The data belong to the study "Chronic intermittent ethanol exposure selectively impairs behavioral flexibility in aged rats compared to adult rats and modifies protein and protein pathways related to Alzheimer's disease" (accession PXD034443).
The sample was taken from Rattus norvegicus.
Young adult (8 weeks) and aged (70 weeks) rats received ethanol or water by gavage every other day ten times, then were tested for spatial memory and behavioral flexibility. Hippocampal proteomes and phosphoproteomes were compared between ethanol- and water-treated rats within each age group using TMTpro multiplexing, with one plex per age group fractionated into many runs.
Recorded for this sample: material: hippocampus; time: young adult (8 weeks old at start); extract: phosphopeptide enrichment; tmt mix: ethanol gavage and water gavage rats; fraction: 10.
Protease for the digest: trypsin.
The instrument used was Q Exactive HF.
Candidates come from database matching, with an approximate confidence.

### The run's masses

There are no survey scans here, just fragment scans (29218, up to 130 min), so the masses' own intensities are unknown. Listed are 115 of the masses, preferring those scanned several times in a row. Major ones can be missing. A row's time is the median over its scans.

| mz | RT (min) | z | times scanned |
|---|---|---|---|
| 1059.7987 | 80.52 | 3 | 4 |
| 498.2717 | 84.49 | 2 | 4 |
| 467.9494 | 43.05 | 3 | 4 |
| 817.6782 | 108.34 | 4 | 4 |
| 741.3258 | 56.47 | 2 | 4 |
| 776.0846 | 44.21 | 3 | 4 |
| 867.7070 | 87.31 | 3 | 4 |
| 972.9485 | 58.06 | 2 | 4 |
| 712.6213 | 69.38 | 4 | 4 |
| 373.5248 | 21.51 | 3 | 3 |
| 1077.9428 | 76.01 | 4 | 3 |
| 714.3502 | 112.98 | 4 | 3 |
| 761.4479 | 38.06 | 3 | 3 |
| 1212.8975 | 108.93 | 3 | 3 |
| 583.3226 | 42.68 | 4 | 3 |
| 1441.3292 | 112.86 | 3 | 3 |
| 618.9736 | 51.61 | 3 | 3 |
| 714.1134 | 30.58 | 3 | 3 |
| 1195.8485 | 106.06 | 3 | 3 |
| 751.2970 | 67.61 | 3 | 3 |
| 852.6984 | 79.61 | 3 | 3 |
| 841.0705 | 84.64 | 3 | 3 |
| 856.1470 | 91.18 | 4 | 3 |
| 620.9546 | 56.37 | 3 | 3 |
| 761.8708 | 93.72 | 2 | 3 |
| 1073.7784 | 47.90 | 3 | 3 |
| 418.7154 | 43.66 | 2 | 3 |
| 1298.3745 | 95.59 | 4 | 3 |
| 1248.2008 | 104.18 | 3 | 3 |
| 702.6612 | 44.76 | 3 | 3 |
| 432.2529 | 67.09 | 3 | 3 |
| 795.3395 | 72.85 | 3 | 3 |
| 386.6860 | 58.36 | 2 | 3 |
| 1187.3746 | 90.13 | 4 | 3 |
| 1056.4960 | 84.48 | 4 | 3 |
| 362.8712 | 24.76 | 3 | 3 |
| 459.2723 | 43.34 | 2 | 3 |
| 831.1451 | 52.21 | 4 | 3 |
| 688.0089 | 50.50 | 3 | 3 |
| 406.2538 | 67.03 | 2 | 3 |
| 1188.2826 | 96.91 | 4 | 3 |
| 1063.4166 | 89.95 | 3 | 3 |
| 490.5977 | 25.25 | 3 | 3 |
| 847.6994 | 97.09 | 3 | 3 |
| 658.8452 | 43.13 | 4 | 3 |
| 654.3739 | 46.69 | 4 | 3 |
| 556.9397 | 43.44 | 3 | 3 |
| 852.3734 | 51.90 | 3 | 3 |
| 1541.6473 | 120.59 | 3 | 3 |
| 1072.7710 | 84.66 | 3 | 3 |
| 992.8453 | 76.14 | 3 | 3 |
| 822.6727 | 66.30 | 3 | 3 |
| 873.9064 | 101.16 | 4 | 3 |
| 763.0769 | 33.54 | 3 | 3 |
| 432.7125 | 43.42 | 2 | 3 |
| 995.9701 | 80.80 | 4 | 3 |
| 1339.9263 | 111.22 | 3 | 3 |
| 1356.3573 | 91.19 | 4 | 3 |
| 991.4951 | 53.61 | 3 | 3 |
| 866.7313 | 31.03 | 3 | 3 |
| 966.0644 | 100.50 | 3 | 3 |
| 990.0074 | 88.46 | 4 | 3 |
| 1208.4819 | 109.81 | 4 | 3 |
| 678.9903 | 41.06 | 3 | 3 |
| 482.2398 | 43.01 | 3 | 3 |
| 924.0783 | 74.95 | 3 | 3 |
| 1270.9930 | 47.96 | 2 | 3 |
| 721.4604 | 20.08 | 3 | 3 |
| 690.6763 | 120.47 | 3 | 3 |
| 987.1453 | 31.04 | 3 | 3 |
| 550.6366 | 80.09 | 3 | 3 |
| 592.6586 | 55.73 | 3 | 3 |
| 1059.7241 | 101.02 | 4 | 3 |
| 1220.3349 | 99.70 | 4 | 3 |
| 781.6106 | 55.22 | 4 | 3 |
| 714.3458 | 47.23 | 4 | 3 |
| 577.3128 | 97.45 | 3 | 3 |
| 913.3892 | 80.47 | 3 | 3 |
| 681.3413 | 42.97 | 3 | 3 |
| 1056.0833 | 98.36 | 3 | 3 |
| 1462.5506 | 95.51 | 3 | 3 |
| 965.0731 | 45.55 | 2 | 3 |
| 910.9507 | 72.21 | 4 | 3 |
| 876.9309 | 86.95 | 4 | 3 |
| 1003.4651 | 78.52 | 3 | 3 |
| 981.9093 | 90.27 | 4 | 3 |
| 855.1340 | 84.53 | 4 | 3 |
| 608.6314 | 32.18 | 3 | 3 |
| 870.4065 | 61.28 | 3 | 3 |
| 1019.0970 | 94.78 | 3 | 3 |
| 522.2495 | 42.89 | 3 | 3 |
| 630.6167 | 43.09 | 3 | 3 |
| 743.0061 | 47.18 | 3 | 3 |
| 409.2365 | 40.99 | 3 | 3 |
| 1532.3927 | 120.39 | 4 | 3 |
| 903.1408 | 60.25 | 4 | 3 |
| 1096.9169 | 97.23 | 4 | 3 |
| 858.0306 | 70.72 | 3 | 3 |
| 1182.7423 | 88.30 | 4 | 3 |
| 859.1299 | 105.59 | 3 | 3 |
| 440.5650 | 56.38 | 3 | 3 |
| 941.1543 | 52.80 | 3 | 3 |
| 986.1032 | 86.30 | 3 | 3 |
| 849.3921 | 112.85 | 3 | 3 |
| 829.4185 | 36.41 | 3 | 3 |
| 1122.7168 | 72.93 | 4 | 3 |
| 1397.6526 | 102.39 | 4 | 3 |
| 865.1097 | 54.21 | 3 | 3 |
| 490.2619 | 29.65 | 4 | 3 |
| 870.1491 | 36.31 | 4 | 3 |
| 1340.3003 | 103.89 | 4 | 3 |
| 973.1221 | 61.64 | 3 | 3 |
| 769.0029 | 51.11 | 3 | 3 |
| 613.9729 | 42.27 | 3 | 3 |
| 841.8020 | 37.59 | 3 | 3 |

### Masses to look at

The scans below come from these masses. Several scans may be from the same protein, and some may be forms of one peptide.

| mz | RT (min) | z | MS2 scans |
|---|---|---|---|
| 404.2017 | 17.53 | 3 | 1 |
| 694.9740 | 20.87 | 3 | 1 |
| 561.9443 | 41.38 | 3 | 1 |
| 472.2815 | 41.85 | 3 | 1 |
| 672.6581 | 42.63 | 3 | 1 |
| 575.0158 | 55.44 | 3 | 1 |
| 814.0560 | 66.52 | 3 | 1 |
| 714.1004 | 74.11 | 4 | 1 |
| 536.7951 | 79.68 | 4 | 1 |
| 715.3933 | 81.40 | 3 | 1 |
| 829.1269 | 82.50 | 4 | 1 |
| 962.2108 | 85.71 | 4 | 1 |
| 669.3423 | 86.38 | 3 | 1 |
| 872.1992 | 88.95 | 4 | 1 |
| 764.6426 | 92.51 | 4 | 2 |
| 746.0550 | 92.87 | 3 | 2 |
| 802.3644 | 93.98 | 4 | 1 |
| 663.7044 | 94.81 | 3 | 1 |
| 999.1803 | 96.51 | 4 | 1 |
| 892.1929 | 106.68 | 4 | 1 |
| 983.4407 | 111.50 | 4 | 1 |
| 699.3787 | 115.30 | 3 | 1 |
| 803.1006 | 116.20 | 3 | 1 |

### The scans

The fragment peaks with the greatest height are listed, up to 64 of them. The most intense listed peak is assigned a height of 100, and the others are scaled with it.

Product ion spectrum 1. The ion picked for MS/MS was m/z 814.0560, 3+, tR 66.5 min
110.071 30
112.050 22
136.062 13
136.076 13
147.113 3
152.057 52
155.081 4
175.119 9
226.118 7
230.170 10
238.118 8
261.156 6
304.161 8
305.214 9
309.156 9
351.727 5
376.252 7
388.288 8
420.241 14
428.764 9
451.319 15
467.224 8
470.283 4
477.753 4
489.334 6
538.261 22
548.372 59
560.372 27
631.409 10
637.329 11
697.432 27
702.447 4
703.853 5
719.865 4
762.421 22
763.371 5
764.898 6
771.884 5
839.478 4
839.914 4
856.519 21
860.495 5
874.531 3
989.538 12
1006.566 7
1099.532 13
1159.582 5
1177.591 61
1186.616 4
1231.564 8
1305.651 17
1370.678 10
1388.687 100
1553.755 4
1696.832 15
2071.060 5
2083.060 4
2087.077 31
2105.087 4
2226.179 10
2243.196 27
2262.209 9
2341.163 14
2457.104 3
Peptide call: [+304.2071]-RWDQTADQT[+79.9663]PGAT[+79.9663]PK[+304.2071] (firm)
Protein: Splicing factor 3B subunit 1 (Sf3b1, G3V7T6)
Peaks accounted for: 451.319 = y1 | 548.372 = y2 | 477.753 = y6²⁺ | 762.421 = b3 | 1177.591 = b7 | 1305.651 = b8 | 631.409 = y3-H3PO4 | 702.447 = y4-H3PO4 | 351.727 = y4-H3PO4²⁺ | 856.519 = y6-H3PO4 | 428.764 = y6-H3PO4²⁺ | 1159.582 = b7-H2O | 1388.687 = b9-H3PO4 | 771.884 = b11-H3PO4²⁺ | 226.118 = int(PGA) | 305.214 = tag ion

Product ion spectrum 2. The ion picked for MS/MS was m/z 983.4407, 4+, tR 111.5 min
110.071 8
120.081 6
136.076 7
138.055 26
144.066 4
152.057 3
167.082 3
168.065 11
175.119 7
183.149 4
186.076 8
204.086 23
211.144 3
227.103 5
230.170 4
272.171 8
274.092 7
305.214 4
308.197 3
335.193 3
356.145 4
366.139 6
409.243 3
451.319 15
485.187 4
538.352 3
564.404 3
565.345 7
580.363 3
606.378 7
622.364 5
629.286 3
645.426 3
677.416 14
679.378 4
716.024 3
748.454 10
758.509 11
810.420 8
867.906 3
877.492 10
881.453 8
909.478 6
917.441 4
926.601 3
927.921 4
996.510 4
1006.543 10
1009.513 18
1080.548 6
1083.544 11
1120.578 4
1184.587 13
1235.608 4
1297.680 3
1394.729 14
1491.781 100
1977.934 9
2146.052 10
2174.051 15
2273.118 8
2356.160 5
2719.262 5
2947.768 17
Peptide call: [+304.2071]-TSLAAEENDS[+79.9663]S[+79.9663]SEGPEEEIPPLTSSGETGPPVPR (tentative); [+304.2071]-TSLAAEENDS[+79.9663]SS[+79.9663]EGPEEEIPPLTSSGETGPPVPR (speculative); [+304.2071]-TSLAAEENDSS[+79.9663]S[+79.9663]EGPEEEIPPLTSSGETGPPVPR (speculative)
The fragments leave the site open.
Protein: Family with sequence similarity 169, member A (Fam169a, A0A8I6G2A6)
Fragments explained for the leading candidate: 175.119 = y1 | 272.171 = y2 | 565.345 = y5 | 622.364 = y6 | 909.478 = y9 | 996.510 = y10 | 1083.544 = y11 | 1184.587 = y12 | 1297.680 = y13 | 1394.729 = y14 | 1491.781 = y15 | 2146.052 = y21 | 606.378 = b3 | 677.416 = b4 | 748.454 = b5 | 877.492 = b6 | 1006.543 = b7 | 1120.578 = b8 | 1235.608 = b9 | 183.149 = int(IP-CO) | 211.144 = int(IP) | 227.103 = int(PE) | 308.197 = int(IPP) | 356.145 = int(PEE) | 409.243 = int(PPLT) | 485.187 = int(PEEE) | 305.214 = tag ion

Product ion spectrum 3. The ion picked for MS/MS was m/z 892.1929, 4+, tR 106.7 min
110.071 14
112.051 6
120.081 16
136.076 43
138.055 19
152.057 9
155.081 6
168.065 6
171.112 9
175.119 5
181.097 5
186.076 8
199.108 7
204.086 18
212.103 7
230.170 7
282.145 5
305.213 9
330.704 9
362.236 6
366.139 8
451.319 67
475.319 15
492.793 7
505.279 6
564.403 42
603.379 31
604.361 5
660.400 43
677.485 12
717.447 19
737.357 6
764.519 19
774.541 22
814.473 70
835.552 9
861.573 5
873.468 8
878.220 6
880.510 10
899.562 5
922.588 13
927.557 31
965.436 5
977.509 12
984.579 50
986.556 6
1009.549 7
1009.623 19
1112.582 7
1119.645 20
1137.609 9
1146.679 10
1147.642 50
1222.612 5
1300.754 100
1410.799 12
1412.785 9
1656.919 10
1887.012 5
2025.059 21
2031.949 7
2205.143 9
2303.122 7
Peptide call: [+304.2071]-GLQGPGLGYPTS[+79.9663]S[+79.9663]TEDLQPGHSSASLIK[+304.2071] (tentative); [+304.2071]-GLQGPGLGYPT[+79.9663]SS[+79.9663]TEDLQPGHSSASLIK[+304.2071] (speculative); [+304.2071]-GLQGPGLGYPT[+79.9663]S[+79.9663]STEDLQPGHSSASLIK[+304.2071] (speculative); [+304.2071]-GLQGPGLGYPTSS[+79.9663]T[+79.9663]EDLQPGHSSASLIK[+304.2071] (speculative)
The fragments leave the site open.
Protein: KIAA1549 homolog (Kiaa1549, D3Z9D0)
Fragments explained for the leading candidate: 451.319 = y1 | 564.403 = y2 | 677.485 = y3 | 764.519 = y4 | 835.552 = y5 | 922.588 = y6 | 1009.623 = y7 | 1146.679 = y8 | 1300.754 = y10 | 1656.919 = y13 | 1887.012 = y15 | 362.236 = b1 | 475.319 = b2 | 603.379 = b3 | 660.400 = b4 | 814.473 = b6 | 927.557 = b7 | 984.579 = b8 | 1147.642 = b9 | 1410.799 = y11-H2O | 899.562 = a7 | 1119.645 = a9 | 155.081 = int(GP) | 171.112 = int(GL) | 181.097 = int(PT-H2O) | 199.108 = int(PT) | 212.103 = int(GPG) | 110.071 = imm. H | 136.076 = imm. Y | 305.213 = tag ion

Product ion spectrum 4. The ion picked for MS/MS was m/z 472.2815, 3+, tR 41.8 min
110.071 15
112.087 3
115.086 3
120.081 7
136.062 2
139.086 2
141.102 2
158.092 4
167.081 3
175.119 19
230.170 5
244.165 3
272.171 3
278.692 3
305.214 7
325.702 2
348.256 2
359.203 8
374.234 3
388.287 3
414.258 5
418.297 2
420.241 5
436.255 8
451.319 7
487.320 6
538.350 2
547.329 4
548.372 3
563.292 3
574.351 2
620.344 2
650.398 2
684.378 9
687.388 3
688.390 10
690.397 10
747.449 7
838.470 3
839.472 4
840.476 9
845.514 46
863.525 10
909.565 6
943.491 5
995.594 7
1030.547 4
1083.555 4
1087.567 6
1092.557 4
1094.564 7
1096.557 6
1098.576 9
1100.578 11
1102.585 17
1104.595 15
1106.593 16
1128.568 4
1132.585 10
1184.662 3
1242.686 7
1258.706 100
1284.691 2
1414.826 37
Peptide call: [+304.2071]-DK[+304.2071]GPSFR (good)
Protein: SET binding factor 1 (Sbf1, M0RAP5)
Peaks accounted for: 175.119 = y1 | 563.292 = y5 | 995.594 = y6 | 420.241 = b1 | 909.565 = b3 | 547.329 = b5²⁺ | 158.092 = y1-NH3 | 1414.826 = p | 112.087 = imm. R-NH3 | 120.081 = imm. F | 305.214 = tag ion

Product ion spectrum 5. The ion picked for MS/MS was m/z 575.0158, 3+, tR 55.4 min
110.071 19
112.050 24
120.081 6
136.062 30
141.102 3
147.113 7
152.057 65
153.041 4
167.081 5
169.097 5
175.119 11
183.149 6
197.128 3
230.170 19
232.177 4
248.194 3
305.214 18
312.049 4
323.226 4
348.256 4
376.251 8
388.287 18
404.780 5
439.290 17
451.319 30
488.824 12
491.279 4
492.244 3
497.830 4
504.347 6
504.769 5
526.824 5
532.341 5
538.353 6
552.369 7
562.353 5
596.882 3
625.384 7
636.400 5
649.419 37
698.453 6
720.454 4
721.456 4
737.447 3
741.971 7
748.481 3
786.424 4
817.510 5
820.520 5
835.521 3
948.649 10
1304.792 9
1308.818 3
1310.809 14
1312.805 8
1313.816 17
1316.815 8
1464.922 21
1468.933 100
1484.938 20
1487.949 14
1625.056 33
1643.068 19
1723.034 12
Peptide call: [+304.2071]-AK[+304.2071]S[+79.9663]VPTK[+304.2071] (firm)
Protein: Cyclin-dependent kinase 17 (Cdk17, O35831) (or a close relative)
Peaks accounted for: 451.319 = y1 | 552.369 = y2 | 649.419 = y3 | 748.481 = y4 | 376.251 = b1 | 404.780 = b2²⁺ | 817.510 = y5-H3PO4 | 439.290 = b3-H3PO4²⁺ | 488.824 = b4-H3PO4²⁺ | 348.256 = a1 | 1723.034 = p | 305.214 = tag ion

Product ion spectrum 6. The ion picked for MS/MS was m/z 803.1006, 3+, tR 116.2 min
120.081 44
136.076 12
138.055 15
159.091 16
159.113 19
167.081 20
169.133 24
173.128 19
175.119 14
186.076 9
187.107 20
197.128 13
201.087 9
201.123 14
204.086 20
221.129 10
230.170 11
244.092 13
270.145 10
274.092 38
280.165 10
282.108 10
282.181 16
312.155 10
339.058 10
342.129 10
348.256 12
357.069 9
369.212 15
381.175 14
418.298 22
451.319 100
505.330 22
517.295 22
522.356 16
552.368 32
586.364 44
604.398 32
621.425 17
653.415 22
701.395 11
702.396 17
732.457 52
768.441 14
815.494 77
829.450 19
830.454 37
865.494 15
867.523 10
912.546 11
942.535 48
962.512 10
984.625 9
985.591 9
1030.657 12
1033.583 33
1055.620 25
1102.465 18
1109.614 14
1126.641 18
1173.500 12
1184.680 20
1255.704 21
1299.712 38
Peptide call: [+304.2071]-ISVQT[+79.9663]PVDQLLQDGLQLR (firm)
Protein: SET binding factor 1 (Sbf1, M0RAP5)
Peaks accounted for: 175.119 = y1 | 586.364 = y5 | 701.395 = y6 | 829.450 = y7 | 942.535 = y8 | 1055.620 = y9 | 418.298 = b1 | 505.330 = b2 | 604.398 = b3 | 732.457 = b4 | 815.494 = b5-H3PO4 | 912.546 = b6-H3PO4 | 1126.641 = b8-H3PO4 | 312.155 = int(PVD)

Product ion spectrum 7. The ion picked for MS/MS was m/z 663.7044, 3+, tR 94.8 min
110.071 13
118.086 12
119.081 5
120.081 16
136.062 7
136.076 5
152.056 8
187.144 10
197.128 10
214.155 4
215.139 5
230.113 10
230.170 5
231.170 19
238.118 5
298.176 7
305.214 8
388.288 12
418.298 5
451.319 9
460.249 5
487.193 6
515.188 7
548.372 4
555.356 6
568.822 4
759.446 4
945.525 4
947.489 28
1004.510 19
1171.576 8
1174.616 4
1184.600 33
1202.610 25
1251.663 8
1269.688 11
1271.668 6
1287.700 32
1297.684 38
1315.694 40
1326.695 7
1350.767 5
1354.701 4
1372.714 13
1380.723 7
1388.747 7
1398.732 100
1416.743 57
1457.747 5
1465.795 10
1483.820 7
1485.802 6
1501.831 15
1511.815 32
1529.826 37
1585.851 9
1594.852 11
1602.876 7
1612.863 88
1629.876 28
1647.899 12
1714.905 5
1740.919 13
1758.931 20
Peptide call: FDDHK[+304.2071]GPTITLTQIV (firm)
Protein: ATPase H+ transporting accessory protein 1 (Atp6ap1, A0A8I6ADV4)
Peaks accounted for: 118.086 = y1 | 231.170 = y2 | 515.188 = b4 | 947.489 = b5 | 1004.510 = b6 | 1202.610 = b8 | 1315.694 = b9 | 1416.743 = b10 | 1529.826 = b11 | 1758.931 = b13 | 1184.600 = b8-H2O | 1297.684 = b9-H2O | 1398.732 = b10-H2O | 1511.815 = b11-H2O | 1612.863 = b12-H2O | 1740.919 = b13-H2O | 487.193 = a4 | 1174.616 = a8 | 1287.700 = a9 | 1388.747 = a10 | 1501.831 = a11 | 187.144 = int(TI-CO) | 197.128 = int(TI-H2O) | 215.139 = int(TI) | 230.113 = int(TQ) | 110.071 = imm. H | 120.081 = imm. F | 305.214 = tag ion

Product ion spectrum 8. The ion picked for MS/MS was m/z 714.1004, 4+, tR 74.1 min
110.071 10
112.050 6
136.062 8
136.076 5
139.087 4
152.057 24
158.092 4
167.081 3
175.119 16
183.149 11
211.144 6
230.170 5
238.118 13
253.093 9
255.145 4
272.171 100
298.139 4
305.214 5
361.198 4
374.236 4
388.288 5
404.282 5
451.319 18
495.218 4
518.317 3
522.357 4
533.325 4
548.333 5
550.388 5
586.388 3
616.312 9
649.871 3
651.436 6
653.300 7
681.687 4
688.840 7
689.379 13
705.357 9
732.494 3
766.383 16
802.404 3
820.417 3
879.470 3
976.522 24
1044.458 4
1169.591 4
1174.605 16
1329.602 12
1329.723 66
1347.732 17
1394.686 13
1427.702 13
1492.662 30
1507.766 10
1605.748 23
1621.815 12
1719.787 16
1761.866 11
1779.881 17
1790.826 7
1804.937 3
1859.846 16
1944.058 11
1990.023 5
Peptide call: [+304.2071]-VESS[+79.9663]PSRSDYINASPIIEHDPR (tentative); [+304.2071]-VES[+79.9663]SPSRSDYINASPIIEHDPR (speculative); [+304.2071]-VESSPS[+79.9663]RSDYINASPIIEHDPR (speculative); [+304.2071]-VESSPSRS[+79.9663]DYINASPIIEHDPR (speculative)
The fragments leave the site open.
Protein: Receptor-type tyrosine-protein phosphatase-like N (Ptprn, Q63259)
Fragments explained for the leading candidate: 175.119 = y1 | 272.171 = y2 | 653.300 = y5 | 766.383 = y6 | 879.470 = y7 | 976.522 = y8 | 404.282 = b1 | 533.325 = b2 | 1329.602 = b9 | 1492.662 = b10 | 1605.748 = b11 | 1719.787 = b12 | 1790.826 = b13 | 158.092 = y1-NH3 | 255.145 = y2-NH3 | 689.379 = b4-H3PO4 | 616.312 = b9-H3PO4²⁺ | 1394.686 = b10-H3PO4 | 1507.766 = b11-H3PO4 | 1621.815 = b12-H3PO4 | 1779.881 = b14-H3PO4 | 1859.846 = b14-H2O | 1990.023 = b16-H3PO4 | 183.149 = int(PI-CO) | 211.144 = int(PI) | 253.093 = int(HD) | 495.218 = int(IEHD) | 705.357 = int(PIIEHD) | 110.071 = imm. H | 136.076 = imm. Y | 305.214 = tag ion

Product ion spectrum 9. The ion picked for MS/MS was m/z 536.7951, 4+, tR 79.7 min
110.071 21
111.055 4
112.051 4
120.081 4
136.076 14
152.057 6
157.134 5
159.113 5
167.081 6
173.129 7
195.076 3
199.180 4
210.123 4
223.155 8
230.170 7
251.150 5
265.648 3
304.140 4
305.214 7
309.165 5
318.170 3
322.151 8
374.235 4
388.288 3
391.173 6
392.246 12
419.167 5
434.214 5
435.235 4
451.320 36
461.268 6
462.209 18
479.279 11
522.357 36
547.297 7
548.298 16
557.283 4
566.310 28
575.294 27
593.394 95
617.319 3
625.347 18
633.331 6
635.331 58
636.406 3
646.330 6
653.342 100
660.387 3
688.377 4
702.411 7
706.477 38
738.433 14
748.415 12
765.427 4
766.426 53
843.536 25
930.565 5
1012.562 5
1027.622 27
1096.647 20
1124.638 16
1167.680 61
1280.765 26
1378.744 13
Peptide call: [+304.2071]-SSSSLLAS[+79.9663]PSHIAAK[+304.2071] (firm)
Protein: Extended synaptotagmin 2 (Esyt2, A0ABK0L8J3)
Peaks accounted for: 451.320 = y1 | 522.357 = y2 | 593.394 = y3 | 706.477 = y4 | 843.536 = y5 | 930.565 = y6 | 1027.622 = y7 | 633.331 = y9²⁺ | 1378.744 = y10 | 392.246 = b1 | 479.279 = b2 | 566.310 = b3 | 653.342 = b4 | 766.426 = b5 | 1096.647 = y8-H3PO4 | 1167.680 = y9-H3PO4 | 1280.765 = y10-H3PO4 | 461.268 = b2-H2O | 548.298 = b3-H2O | 635.331 = b4-H2O | 748.415 = b5-H2O | 625.347 = a4 | 738.433 = a5 | 223.155 = int(HI-CO) | 251.150 = int(HI) | 304.140 = int(PSH-H2O) | 322.151 = int(PSH) | 435.235 = int(PSHI) | 110.071 = imm. H | 305.214 = tag ion

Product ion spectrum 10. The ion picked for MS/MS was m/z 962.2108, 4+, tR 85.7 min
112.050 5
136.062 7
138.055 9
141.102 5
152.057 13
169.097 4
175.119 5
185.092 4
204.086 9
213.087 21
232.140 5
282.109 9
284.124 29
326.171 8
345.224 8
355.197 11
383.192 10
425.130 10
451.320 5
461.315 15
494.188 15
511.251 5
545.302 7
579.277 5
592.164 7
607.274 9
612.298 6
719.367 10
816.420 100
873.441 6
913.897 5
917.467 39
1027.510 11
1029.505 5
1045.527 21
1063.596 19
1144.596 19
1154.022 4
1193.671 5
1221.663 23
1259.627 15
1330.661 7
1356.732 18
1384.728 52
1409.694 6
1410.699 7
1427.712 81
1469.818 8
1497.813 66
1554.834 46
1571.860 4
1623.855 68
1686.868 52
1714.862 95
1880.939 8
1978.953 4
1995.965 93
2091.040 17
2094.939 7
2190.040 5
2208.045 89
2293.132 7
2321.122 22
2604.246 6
Peptide call: [+304.2071]-RPPGVHN[+0.9840]S[+79.9663]AYIGC[+57.0215]PSDPDLPADVQTPSSAELGR (good)
Protein: KIAA1549 homolog (Kiaa1549, D3Z9D0)
Peaks accounted for: 175.119 = y1 | 232.140 = y2 | 345.224 = y3 | 545.302 = y5 | 719.367 = y7 | 816.420 = y8 | 917.467 = y9 | 1045.527 = y10 | 1144.596 = y11 | 1259.627 = y12 | 1330.661 = y13 | 1427.712 = y14 | 461.315 = b1 | 1063.596 = b7 | 1027.510 = y10-H2O | 1409.694 = y14-H2O | 1880.939 = b15-H3PO4 | 1995.965 = b16-H3PO4 | 2208.045 = b18-H3PO4 | 2321.122 = b19-H3PO4 | 2604.246 = b22-H3PO4 | 141.102 = int(PA-CO) | 169.097 = int(PA) | 185.092 = int(PS) | 213.087 = int(DP) | 284.124 = int(PAD) | 326.171 = int(PDL) | 383.192 = int(PADV) | 511.251 = int(PADVQ) | 612.298 = int(PADVQT) | 1410.699 = y14-H2O isotope

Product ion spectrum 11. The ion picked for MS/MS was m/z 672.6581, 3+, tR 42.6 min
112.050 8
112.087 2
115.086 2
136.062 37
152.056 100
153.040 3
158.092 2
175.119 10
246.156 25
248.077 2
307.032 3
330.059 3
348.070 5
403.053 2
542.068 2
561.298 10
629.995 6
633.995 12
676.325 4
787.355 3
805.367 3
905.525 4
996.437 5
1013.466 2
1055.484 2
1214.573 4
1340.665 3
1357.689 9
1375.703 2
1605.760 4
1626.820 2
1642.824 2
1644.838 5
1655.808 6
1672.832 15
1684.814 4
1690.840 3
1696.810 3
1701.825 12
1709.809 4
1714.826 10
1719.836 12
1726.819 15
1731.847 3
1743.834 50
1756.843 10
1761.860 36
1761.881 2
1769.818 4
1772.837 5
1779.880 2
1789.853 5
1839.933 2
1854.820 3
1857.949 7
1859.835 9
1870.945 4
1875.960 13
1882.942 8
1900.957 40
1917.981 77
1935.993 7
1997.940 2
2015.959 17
Peptide call: [+304.2071]-GWRPSS[+79.9663]REDSVEAR (tentative); [+304.2071]-GWRPS[+79.9663]SREDSVEAR (tentative)
The fragments leave the site open.
Protein: Chromogranin-A (Chga, P10354)
Fragments explained for the leading candidate: 175.119 = y1 | 246.156 = y2 | 561.298 = y5 | 676.325 = y6 | 805.367 = y7 | 158.092 = y1-NH3 | 787.355 = y7-H2O | 1214.573 = y11-H3PO4 | 1357.689 = b9-H3PO4 | 1672.832 = b12-H3PO4 | 2015.959 = p | 112.087 = imm. R-NH3

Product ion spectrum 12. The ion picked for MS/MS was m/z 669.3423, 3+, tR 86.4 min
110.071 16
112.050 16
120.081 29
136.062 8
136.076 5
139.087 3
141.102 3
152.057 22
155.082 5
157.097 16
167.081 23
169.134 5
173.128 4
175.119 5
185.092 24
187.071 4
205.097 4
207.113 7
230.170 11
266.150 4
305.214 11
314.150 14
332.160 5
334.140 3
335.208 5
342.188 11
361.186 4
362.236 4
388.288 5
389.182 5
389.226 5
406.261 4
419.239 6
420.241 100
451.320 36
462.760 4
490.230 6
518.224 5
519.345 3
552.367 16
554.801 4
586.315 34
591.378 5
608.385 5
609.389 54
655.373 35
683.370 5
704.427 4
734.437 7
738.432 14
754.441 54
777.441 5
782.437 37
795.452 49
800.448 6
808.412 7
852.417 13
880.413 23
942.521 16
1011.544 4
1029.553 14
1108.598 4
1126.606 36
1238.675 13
Peptide call: [+304.2071]-DPS[+79.9663]PVPSFGEGTK[+304.2071] (firm)
Protein: Family with sequence similarity 98, member C (Fam98c, F1LQ27)
Peaks accounted for: 451.320 = y1 | 552.367 = y2 | 609.389 = y3 | 738.432 = y4 | 795.452 = y5 | 942.521 = y6 | 1029.553 = y7 | 1126.606 = y8 | 420.241 = b1 | 880.413 = b5 | 591.378 = y3-H2O | 777.441 = y5-H2O | 389.226 = y5-H2O²⁺ | 462.760 = y6-H2O²⁺ | 1011.544 = y7-H2O | 1108.598 = y8-H2O | 554.801 = y8-H2O²⁺ | 586.315 = b3-H3PO4 | 683.370 = b4-H3PO4 | 782.437 = b5-H3PO4 | 852.417 = a5 | 157.097 = int(PS-CO) | 167.081 = int(PS-H2O) | 185.092 = int(PS) | 187.071 = int(GE) | 205.097 = int(FG) | 314.150 = int(PSF-H2O) | 332.160 = int(PSF) | 334.140 = int(FGE) | 389.182 = int(PSFG) | 518.224 = int(PSFGE) | 120.081 = imm. F | 305.214 = tag ion

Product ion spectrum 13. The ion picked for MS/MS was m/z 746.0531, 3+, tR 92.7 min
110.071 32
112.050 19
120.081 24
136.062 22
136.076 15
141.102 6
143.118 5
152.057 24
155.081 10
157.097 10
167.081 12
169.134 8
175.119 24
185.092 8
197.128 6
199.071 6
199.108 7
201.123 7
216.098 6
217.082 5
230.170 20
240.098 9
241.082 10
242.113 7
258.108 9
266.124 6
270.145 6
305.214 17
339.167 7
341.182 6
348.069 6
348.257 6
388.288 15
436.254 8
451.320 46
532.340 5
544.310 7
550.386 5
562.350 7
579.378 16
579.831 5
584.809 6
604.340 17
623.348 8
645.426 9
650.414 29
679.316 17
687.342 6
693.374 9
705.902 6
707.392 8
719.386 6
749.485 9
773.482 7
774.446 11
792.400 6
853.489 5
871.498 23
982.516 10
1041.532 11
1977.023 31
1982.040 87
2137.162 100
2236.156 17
Peptide call: [+304.2071]-NLLQQS[+79.9663]WEDMK[+304.2071]R (good)
Protein: Disks large homolog 5 (Dlg5, A0A8I6GLX4)
Peaks accounted for: 175.119 = y1 | 853.489 = y4 | 584.809 = y6²⁺ | 532.340 = b2 | 645.426 = b3 | 773.482 = b4 | 2236.156 = p | 305.214 = tag ion

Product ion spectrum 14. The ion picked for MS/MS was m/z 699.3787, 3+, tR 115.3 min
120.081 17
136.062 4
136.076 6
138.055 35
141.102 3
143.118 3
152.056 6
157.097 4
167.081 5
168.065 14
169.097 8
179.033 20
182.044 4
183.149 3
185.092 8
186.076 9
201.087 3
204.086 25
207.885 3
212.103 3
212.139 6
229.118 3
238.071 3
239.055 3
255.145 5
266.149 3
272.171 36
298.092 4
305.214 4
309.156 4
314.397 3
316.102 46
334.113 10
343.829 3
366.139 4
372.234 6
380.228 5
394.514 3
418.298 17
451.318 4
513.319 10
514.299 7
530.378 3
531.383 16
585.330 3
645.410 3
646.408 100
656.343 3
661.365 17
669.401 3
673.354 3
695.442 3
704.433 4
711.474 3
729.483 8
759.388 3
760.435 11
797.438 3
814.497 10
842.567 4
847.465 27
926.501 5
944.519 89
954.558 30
Peptide call: [+304.2071]-ILDPAAS[+79.9663]VPSVFIEPR selected as M+1 (firm)
Protein: KIAA1549 homolog (Kiaa1549, D3Z9D0)
Peaks accounted for: 272.171 = y2 | 514.299 = y4 | 661.365 = y5 | 760.435 = y6 | 847.465 = y7 | 944.519 = y8 | 418.298 = b1 | 531.383 = b2 | 646.408 = b3 | 814.497 = b5 | 255.145 = y2-NH3 | 926.501 = y8-H2O | 954.558 = b7-H3PO4 | 141.102 = int(PA-CO) | 157.097 = int(PS-CO) | 167.081 = int(PS-H2O) | 169.097 = int(PA) | 185.092 = int(PS) | 229.118 = int(LD) | 673.354 = int(PSVFIE) | 120.081 = imm. F | 305.214 = tag ion

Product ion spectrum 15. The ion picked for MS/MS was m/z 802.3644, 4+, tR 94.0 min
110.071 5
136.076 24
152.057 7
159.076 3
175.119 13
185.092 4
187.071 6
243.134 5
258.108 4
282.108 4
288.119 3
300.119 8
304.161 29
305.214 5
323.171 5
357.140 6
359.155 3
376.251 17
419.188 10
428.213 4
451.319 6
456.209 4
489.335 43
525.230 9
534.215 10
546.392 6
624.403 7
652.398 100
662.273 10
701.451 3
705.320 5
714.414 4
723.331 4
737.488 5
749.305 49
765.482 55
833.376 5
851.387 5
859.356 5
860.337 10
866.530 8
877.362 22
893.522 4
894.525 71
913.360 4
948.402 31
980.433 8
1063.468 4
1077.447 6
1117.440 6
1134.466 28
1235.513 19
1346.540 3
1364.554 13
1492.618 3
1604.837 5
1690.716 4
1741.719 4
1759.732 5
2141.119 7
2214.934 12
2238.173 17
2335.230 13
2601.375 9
Peptide call: [+304.2071]-ALYLEPSDGVS[+79.9663]PTQETGEAQSQDDER (fair); [+304.2071]-ALYLEPS[+79.9663]DGVSPTQETGEAQSQDDER (speculative)
The fragments leave the site open.
Protein: SET binding factor 1 (Sbf1, M0RAP5)
Fragments explained for the leading candidate: 175.119 = y1 | 304.161 = y2 | 419.188 = y3 | 534.215 = y4 | 662.273 = y5 | 749.305 = y6 | 877.362 = y7 | 948.402 = y8 | 1077.447 = y9 | 1134.466 = y10 | 1235.513 = y11 | 1364.554 = y12 | 1492.618 = y13 | 1690.716 = y15 | 376.251 = b1 | 489.335 = b2 | 652.398 = b3 | 765.482 = b4 | 894.525 = b5 | 859.356 = y7-H2O | 860.337 = y7-NH3 | 1117.440 = y10-NH3 | 1346.540 = y12-H2O | 1759.732 = y16-H3PO4 | 2214.934 = y21-H3PO4 | 624.403 = a3 | 737.488 = a4 | 866.530 = a5 | 159.076 = int(TG) | 185.092 = int(PS) | 187.071 = int(GE) | 243.134 = int(LE) | 258.108 = int(QE) | 282.108 = int(PSD-H2O) | 288.119 = int(ETG) | 300.119 = int(PSD) | 357.140 = int(PSDG) | 359.155 = int(TQE) | 456.209 = int(PTQE) | 136.076 = imm. Y | 305.214 = tag ion

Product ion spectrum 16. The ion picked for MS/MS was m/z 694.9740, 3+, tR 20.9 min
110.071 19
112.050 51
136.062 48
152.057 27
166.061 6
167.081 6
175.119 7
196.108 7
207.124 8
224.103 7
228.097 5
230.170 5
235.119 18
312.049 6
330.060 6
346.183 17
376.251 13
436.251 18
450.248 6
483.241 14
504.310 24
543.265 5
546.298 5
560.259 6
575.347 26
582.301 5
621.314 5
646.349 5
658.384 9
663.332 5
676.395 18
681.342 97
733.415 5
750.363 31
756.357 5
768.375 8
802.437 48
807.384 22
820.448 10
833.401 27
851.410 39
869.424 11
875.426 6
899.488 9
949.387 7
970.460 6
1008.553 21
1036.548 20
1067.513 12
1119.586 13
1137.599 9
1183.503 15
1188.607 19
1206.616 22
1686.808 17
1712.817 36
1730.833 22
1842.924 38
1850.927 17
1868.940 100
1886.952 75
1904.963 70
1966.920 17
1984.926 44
Peptide call: [+304.2071]-AQATGS[+79.9663]PHTS[+79.9663]PTHGGGR (firm)
Protein: RCG62324, isoform CRA_b (rCG_62324, A6HAF7)
Peaks accounted for: 175.119 = y1 | 346.183 = y4 | 483.241 = y5 | 681.342 = y7 | 949.387 = y9 | 1183.503 = y11 | 376.251 = b1 | 504.310 = b2 | 575.347 = b3 | 676.395 = b4 | 733.415 = b5 | 663.332 = y7-H2O | 750.363 = y8-H3PO4 | 851.410 = y9-H3PO4 | 543.265 = y11-H3PO4²⁺ | 658.384 = b4-H2O | 802.437 = b6-H3PO4 | 899.488 = b7-H3PO4 | 1036.548 = b8-H3PO4 | 1137.599 = b9-H3PO4 | 110.071 = imm. H

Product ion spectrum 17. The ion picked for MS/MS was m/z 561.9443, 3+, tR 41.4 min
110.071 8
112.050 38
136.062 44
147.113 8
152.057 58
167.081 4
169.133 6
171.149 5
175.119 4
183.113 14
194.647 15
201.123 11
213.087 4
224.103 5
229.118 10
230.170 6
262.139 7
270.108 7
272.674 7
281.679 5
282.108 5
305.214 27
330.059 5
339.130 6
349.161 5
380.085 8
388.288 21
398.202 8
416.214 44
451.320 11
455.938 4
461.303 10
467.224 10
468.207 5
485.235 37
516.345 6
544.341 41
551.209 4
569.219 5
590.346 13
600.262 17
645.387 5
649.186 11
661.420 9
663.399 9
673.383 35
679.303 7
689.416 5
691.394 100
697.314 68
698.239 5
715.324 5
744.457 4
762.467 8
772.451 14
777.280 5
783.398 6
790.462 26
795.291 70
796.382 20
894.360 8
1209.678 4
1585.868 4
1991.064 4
Peptide call: [+304.2071]-GS[+79.9663]AAGGEPERRGR (speculative); [+304.2071]-VDGPVSSEMESSR (speculative)
The fragments do not clearly separate these candidates.
Protein: FERM domain containing kindlin 2 (Fermt2, A0A8I6G699), if the peptide is right
Fragments explained for the leading candidate: 175.119 = y1 | 544.341 = y4 | 272.674 = y4²⁺ | 673.383 = y5 | 305.214 = tag ion

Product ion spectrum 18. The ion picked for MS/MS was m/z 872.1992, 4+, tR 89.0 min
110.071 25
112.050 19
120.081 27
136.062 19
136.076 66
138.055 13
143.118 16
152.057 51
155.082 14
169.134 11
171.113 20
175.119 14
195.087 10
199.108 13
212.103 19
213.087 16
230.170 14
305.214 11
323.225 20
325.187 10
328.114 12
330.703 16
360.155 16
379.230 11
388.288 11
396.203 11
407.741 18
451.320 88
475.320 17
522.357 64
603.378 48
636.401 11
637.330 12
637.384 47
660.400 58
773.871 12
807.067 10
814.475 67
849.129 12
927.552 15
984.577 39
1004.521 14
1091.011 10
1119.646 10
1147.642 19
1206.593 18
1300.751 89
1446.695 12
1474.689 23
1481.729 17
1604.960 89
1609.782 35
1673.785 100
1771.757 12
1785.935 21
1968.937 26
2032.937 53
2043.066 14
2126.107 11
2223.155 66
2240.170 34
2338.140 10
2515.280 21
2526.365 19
Peptide call: [+304.2071]-GLQGPGLGYPTSS[+79.9663]TEDLQPGHSSASLIK[+304.2071] (speculative); [+304.2071]-GLQGPGLGYPTS[+79.9663]STEDLQPGHSSASLIK[+304.2071] (speculative); [+304.2071]-GLQGPGLGYPTSST[+79.9663]EDLQPGHSSASLIK[+304.2071] (speculative); [+304.2071]-GLQGPGLGYPT[+79.9663]SSTEDLQPGHSSASLIK[+304.2071] (speculative)
The fragments leave the site open.
Protein: KIAA1549 homolog (Kiaa1549, D3Z9D0)
Fragments explained for the leading candidate: 451.320 = y1 | 1300.751 = y10 | 475.320 = b2 | 603.378 = b3 | 660.400 = b4 | 814.475 = b6 | 927.552 = b7 | 984.577 = b8 | 1147.642 = b9 | 2043.066 = y17-H3PO4 | 1119.646 = a9 | 212.103 = int(GPG) | 325.187 = int(GPGL) | 110.071 = imm. H | 136.076 = imm. Y | 305.214 = tag ion

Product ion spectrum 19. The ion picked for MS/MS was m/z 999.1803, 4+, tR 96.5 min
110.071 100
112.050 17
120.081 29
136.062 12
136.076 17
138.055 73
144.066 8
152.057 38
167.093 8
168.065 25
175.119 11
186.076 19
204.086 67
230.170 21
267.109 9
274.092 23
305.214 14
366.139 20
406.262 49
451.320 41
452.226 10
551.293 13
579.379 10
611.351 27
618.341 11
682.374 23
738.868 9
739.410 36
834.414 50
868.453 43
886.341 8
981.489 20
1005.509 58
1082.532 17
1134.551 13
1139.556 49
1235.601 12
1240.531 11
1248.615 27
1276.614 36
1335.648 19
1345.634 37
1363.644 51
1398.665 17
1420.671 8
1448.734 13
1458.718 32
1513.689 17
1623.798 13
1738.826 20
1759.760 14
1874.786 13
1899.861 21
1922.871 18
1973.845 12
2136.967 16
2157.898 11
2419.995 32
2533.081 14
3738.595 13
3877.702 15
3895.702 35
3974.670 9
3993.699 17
Peptide call: [+304.2071]-TPDTDFTGHSLFDS[+79.9663]DVDMDDYTEHEQC[+57.0215]K[+304.2071] (firm)
Protein: Failed axon connections homolog (Faxc, D3ZAT9)
Peaks accounted for: 451.320 = y1 | 611.351 = y2 | 739.410 = y3 | 868.453 = y4 | 1005.509 = y5 | 1134.551 = y6 | 1235.601 = y7 | 1398.665 = y8 | 1513.689 = y9 | 1759.760 = y11 | 1874.786 = y12 | 1973.845 = y13 | 406.262 = b1 | 618.341 = b3 | 834.414 = b5 | 981.489 = b6 | 1082.532 = b7 | 1139.556 = b8 | 1276.614 = b9 | 1363.644 = b10 | 738.868 = b11²⁺ | 1623.798 = b12 | 1738.826 = b13 | 2157.898 = y15-H3PO4 | 2419.995 = y17-H3PO4 | 2533.081 = y18-H3PO4 | 1345.634 = b10-H2O | 1458.718 = b11-H2O | 1922.871 = b15-H3PO4 | 2136.967 = b17-H3PO4 | 1248.615 = a9 | 1335.648 = a10 | 3993.699 = p | 267.109 = int(EH) | 110.071 = imm. H | 120.081 = imm. F | 136.076 = imm. Y | 305.214 = tag ion

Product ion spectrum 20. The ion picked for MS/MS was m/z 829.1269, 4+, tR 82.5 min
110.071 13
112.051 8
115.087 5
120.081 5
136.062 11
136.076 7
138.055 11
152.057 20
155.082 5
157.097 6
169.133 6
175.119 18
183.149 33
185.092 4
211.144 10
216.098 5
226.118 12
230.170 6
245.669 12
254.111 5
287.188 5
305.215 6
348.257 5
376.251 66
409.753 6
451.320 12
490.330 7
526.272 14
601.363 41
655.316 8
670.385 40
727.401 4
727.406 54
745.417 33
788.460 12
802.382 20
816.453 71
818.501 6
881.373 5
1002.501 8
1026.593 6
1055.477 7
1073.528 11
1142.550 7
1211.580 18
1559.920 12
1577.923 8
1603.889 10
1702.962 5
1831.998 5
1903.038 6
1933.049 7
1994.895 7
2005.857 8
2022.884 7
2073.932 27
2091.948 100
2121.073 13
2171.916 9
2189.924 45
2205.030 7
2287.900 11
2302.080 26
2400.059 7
Peptide call: [+304.2071]-APQSGAPLPSSTNEQHS[+79.9663]S[+79.9663]ASIFEHVDR (tentative); [+304.2071]-APQSGAPLPSS[+79.9663]TNEQHSS[+79.9663]ASIFEHVDR (speculative); [+304.2071]-APQSGAPLPS[+79.9663]STNEQHSS[+79.9663]ASIFEHVDR (speculative); [+304.2071]-APQSGAPLPSST[+79.9663]NEQHSS[+79.9663]ASIFEHVDR (speculative)
The fragments leave the site open.
Protein: KIAA1549 homolog (Kiaa1549, D3Z9D0)
Fragments explained for the leading candidate: 175.119 = y1 | 526.272 = y4 | 655.316 = y5 | 802.382 = y6 | 1002.501 = y8 | 1073.528 = y9 | 2287.900 = y19 | 376.251 = b1 | 601.363 = b3 | 745.417 = b5 | 816.453 = b6 | 1026.593 = b8 | 1142.550 = y10-H3PO4 | 2005.857 = y17-H3PO4 | 2189.924 = y19-H3PO4 | 2400.059 = y21-H3PO4 | 670.385 = b4-H2O | 727.406 = b5-H2O | 348.257 = a1 | 788.460 = a6 | 157.097 = int(PS-CO) | 183.149 = int(PL-CO) | 185.092 = int(PS) | 211.144 = int(PL) | 216.098 = int(QS) | 226.118 = int(PQ) | 110.071 = imm. H | 120.081 = imm. F | 305.215 = tag ion

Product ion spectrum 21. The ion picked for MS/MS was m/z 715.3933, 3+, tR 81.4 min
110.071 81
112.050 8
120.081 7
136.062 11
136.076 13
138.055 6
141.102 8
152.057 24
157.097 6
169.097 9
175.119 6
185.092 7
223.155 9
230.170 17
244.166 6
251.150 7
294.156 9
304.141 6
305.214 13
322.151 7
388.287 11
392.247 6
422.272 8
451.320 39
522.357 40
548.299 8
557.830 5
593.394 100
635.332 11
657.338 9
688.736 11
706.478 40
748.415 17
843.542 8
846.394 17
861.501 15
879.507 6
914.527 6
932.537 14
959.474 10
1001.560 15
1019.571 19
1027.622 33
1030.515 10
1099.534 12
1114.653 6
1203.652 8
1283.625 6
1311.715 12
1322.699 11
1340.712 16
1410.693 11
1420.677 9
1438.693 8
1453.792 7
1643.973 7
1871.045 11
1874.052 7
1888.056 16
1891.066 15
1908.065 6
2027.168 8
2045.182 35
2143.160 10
Peptide call: [+304.2071]-SSS[+79.9663]SLLASPSHIAAK[+304.2071] (tentative); [+304.2071]-SS[+79.9663]SSLLASPSHIAAK[+304.2071] (speculative); [+304.2071]-SSSS[+79.9663]LLASPSHIAAK[+304.2071] (speculative)
The fragments leave the site open.
Protein: Extended synaptotagmin 2 (Esyt2, A0ABK0L8J3)
Fragments explained for the leading candidate: 451.320 = y1 | 522.357 = y2 | 593.394 = y3 | 706.478 = y4 | 843.542 = y5 | 422.272 = y5²⁺ | 1027.622 = y7 | 1114.653 = y8 | 557.830 = y8²⁺ | 392.247 = b1 | 846.394 = b5 | 959.474 = b6 | 1030.515 = b7 | 1438.693 = b11 | 548.299 = b3-H3PO4 | 635.332 = b4-H3PO4 | 748.415 = b5-H3PO4 | 861.501 = b6-H3PO4 | 932.537 = b7-H3PO4 | 1019.571 = b8-H3PO4 | 1099.534 = b8-H2O | 1203.652 = b10-H3PO4 | 1283.625 = b10-H2O | 1340.712 = b11-H3PO4 | 1420.677 = b11-H2O | 1453.792 = b12-H3PO4 | 1410.693 = a11 | 157.097 = int(SP-CO) | 185.092 = int(SP) | 223.155 = int(HI-CO) | 251.150 = int(HI) | 304.141 = int(PSH-H2O) | 322.151 = int(PSH) | 110.071 = imm. H | 305.214 = tag ion

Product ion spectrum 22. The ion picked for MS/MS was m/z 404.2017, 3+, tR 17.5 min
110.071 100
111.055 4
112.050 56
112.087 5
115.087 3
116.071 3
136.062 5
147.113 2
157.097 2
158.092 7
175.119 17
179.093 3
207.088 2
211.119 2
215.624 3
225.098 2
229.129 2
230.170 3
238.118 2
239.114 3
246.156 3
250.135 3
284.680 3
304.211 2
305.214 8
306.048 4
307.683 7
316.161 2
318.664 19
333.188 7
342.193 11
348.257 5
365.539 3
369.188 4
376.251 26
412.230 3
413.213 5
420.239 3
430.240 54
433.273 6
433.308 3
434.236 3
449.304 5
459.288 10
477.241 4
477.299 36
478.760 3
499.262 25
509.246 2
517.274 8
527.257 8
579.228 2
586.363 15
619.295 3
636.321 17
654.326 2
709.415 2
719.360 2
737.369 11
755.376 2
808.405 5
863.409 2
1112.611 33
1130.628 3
Peptide call: [+304.2071]-ATHS[+79.9663]PSAR (firm)
Protein: Huntingtin-associated protein 1 (Hap1, P54256)
Peaks accounted for: 175.119 = y1 | 246.156 = y2 | 333.188 = y3 | 430.240 = y4 | 215.624 = y4²⁺ | 376.251 = b1 | 477.299 = b2 | 307.683 = b3²⁺ | 158.092 = y1-NH3 | 229.129 = y2-NH3 | 316.161 = y3-NH3 | 412.230 = y4-H2O | 413.213 = y4-NH3 | 499.262 = y5-H3PO4 | 579.228 = y5-H2O | 250.135 = y5-H3PO4²⁺ | 636.321 = y6-H3PO4 | 318.664 = y6-H3PO4²⁺ | 737.369 = y7-H3PO4 | 369.188 = y7-H3PO4²⁺ | 459.288 = b2-H2O | 342.193 = b4-H3PO4²⁺ | 434.236 = b6-H3PO4²⁺ | 348.257 = a1 | 449.304 = a2 | 586.363 = a3 | 211.119 = int(TH-CO) | 239.114 = int(TH) | 110.071 = imm. H | 112.087 = imm. R-NH3 | 305.214 = tag ion

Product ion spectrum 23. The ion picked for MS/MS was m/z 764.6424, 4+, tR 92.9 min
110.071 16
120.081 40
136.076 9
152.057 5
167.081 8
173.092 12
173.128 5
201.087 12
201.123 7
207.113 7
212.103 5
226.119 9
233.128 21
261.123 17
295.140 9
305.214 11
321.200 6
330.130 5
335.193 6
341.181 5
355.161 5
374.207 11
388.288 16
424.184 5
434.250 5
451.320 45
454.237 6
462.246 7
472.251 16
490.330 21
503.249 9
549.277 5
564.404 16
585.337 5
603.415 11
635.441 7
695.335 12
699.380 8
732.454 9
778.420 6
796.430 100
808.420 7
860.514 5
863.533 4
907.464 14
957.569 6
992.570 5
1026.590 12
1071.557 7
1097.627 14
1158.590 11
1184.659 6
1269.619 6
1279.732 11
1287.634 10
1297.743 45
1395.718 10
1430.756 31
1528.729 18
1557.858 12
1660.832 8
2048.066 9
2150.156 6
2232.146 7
Peptide call: unknown

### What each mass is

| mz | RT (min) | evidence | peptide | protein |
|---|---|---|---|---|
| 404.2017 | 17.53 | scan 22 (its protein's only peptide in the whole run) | [+304.2071]-ATHS[+79.9663]PSAR | Hap1 (rests on one peptide) |
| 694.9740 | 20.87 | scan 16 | [+304.2071]-AQATGS[+79.9663]PHTS[+79.9663]PTHGGGR | RCG62324, isoform CRA_b (A6HAF7) |
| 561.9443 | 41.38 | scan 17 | [+304.2071]-GS[+79.9663]AAGGEPERRGR (only a guess) | Fermt2, if the peptide is right |
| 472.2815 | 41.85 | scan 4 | [+304.2071]-DK[+304.2071]GPSFR | Sbf1 |
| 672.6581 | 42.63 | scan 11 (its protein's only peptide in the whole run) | [+304.2071]-GWRPSS[+79.9663]REDSVEAR (site uncertain) | Chga (rests on one peptide) |
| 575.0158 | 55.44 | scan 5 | [+304.2071]-AK[+304.2071]S[+79.9663]VPTK[+304.2071] | Cdk17 (or a close relative) |
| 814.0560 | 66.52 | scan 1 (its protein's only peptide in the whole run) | [+304.2071]-RWDQTADQT[+79.9663]PGAT[+79.9663]PK[+304.2071] | Sf3b1 (rests on one peptide) |
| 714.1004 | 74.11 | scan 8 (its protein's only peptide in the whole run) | [+304.2071]-VESS[+79.9663]PSRSDYINASPIIEHDPR (site uncertain) | Ptprn (rests on one peptide) |
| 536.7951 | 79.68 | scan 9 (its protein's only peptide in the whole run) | [+304.2071]-SSSSLLAS[+79.9663]PSHIAAK[+304.2071] | Esyt2 (rests on one peptide) |
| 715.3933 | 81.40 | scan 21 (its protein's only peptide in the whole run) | [+304.2071]-SSS[+79.9663]SLLASPSHIAAK[+304.2071] (site uncertain) | Esyt2 (rests on one peptide) |
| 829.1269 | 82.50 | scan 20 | [+304.2071]-APQSGAPLPSSTNEQHS[+79.9663]S[+79.9663]ASIFEHVDR (site uncertain) | KIAA1549 homolog (D3Z9D0) |
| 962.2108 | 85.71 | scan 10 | [+304.2071]-RPPGVHN[+0.9840]S[+79.9663]AYIGC[+57.0215]PSDPDLPADVQTPSSAELGR | KIAA1549 homolog (D3Z9D0) |
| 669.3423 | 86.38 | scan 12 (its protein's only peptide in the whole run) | [+304.2071]-DPS[+79.9663]PVPSFGEGTK[+304.2071] | Fam98c (rests on one peptide) |
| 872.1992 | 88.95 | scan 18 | [+304.2071]-GLQGPGLGYPTSS[+79.9663]TEDLQPGHSSASLIK[+304.2071] (site uncertain) | KIAA1549 homolog (D3Z9D0) |
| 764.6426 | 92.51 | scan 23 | unknown | - |
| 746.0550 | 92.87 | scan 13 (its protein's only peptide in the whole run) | [+304.2071]-NLLQQS[+79.9663]WEDMK[+304.2071]R | Dlg5 (rests on one peptide) |
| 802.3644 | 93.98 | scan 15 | [+304.2071]-ALYLEPSDGVS[+79.9663]PTQETGEAQSQDDER (site uncertain) | Sbf1 |
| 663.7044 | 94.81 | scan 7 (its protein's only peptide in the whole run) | FDDHK[+304.2071]GPTITLTQIV | Atp6ap1 (rests on one peptide) |
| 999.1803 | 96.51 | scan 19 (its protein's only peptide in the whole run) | [+304.2071]-TPDTDFTGHSLFDS[+79.9663]DVDMDDYTEHEQC[+57.0215]K[+304.2071] | Faxc (rests on one peptide) |
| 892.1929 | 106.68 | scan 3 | [+304.2071]-GLQGPGLGYPTS[+79.9663]S[+79.9663]TEDLQPGHSSASLIK[+304.2071] (site uncertain) | KIAA1549 homolog (D3Z9D0) |
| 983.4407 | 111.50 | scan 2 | [+304.2071]-TSLAAEENDS[+79.9663]S[+79.9663]SEGPEEEIPPLTSSGETGPPVPR (site uncertain) | Fam169a |
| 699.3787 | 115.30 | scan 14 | [+304.2071]-ILDPAAS[+79.9663]VPSVFIEPR selected as M+1 | KIAA1549 homolog (D3Z9D0) |
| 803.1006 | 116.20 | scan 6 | [+304.2071]-ISVQT[+79.9663]PVDQLLQDGLQLR | Sbf1 |

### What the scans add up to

- Scans 3, 10, 14, 18 and 20: 4 peptides of KIAA1549 homolog (Kiaa1549, D3Z9D0). These scans cover residues 1431-1457, 1561-1576, 1616-1648 and 1889-1916 of its 1937 residues.
- Scans 4, 6 and 15: 3 peptides of SET binding factor 1 (Sbf1, M0RAP5). These scans cover residues 696-721, 967-984 and 1043-1049 of its 1893 residues.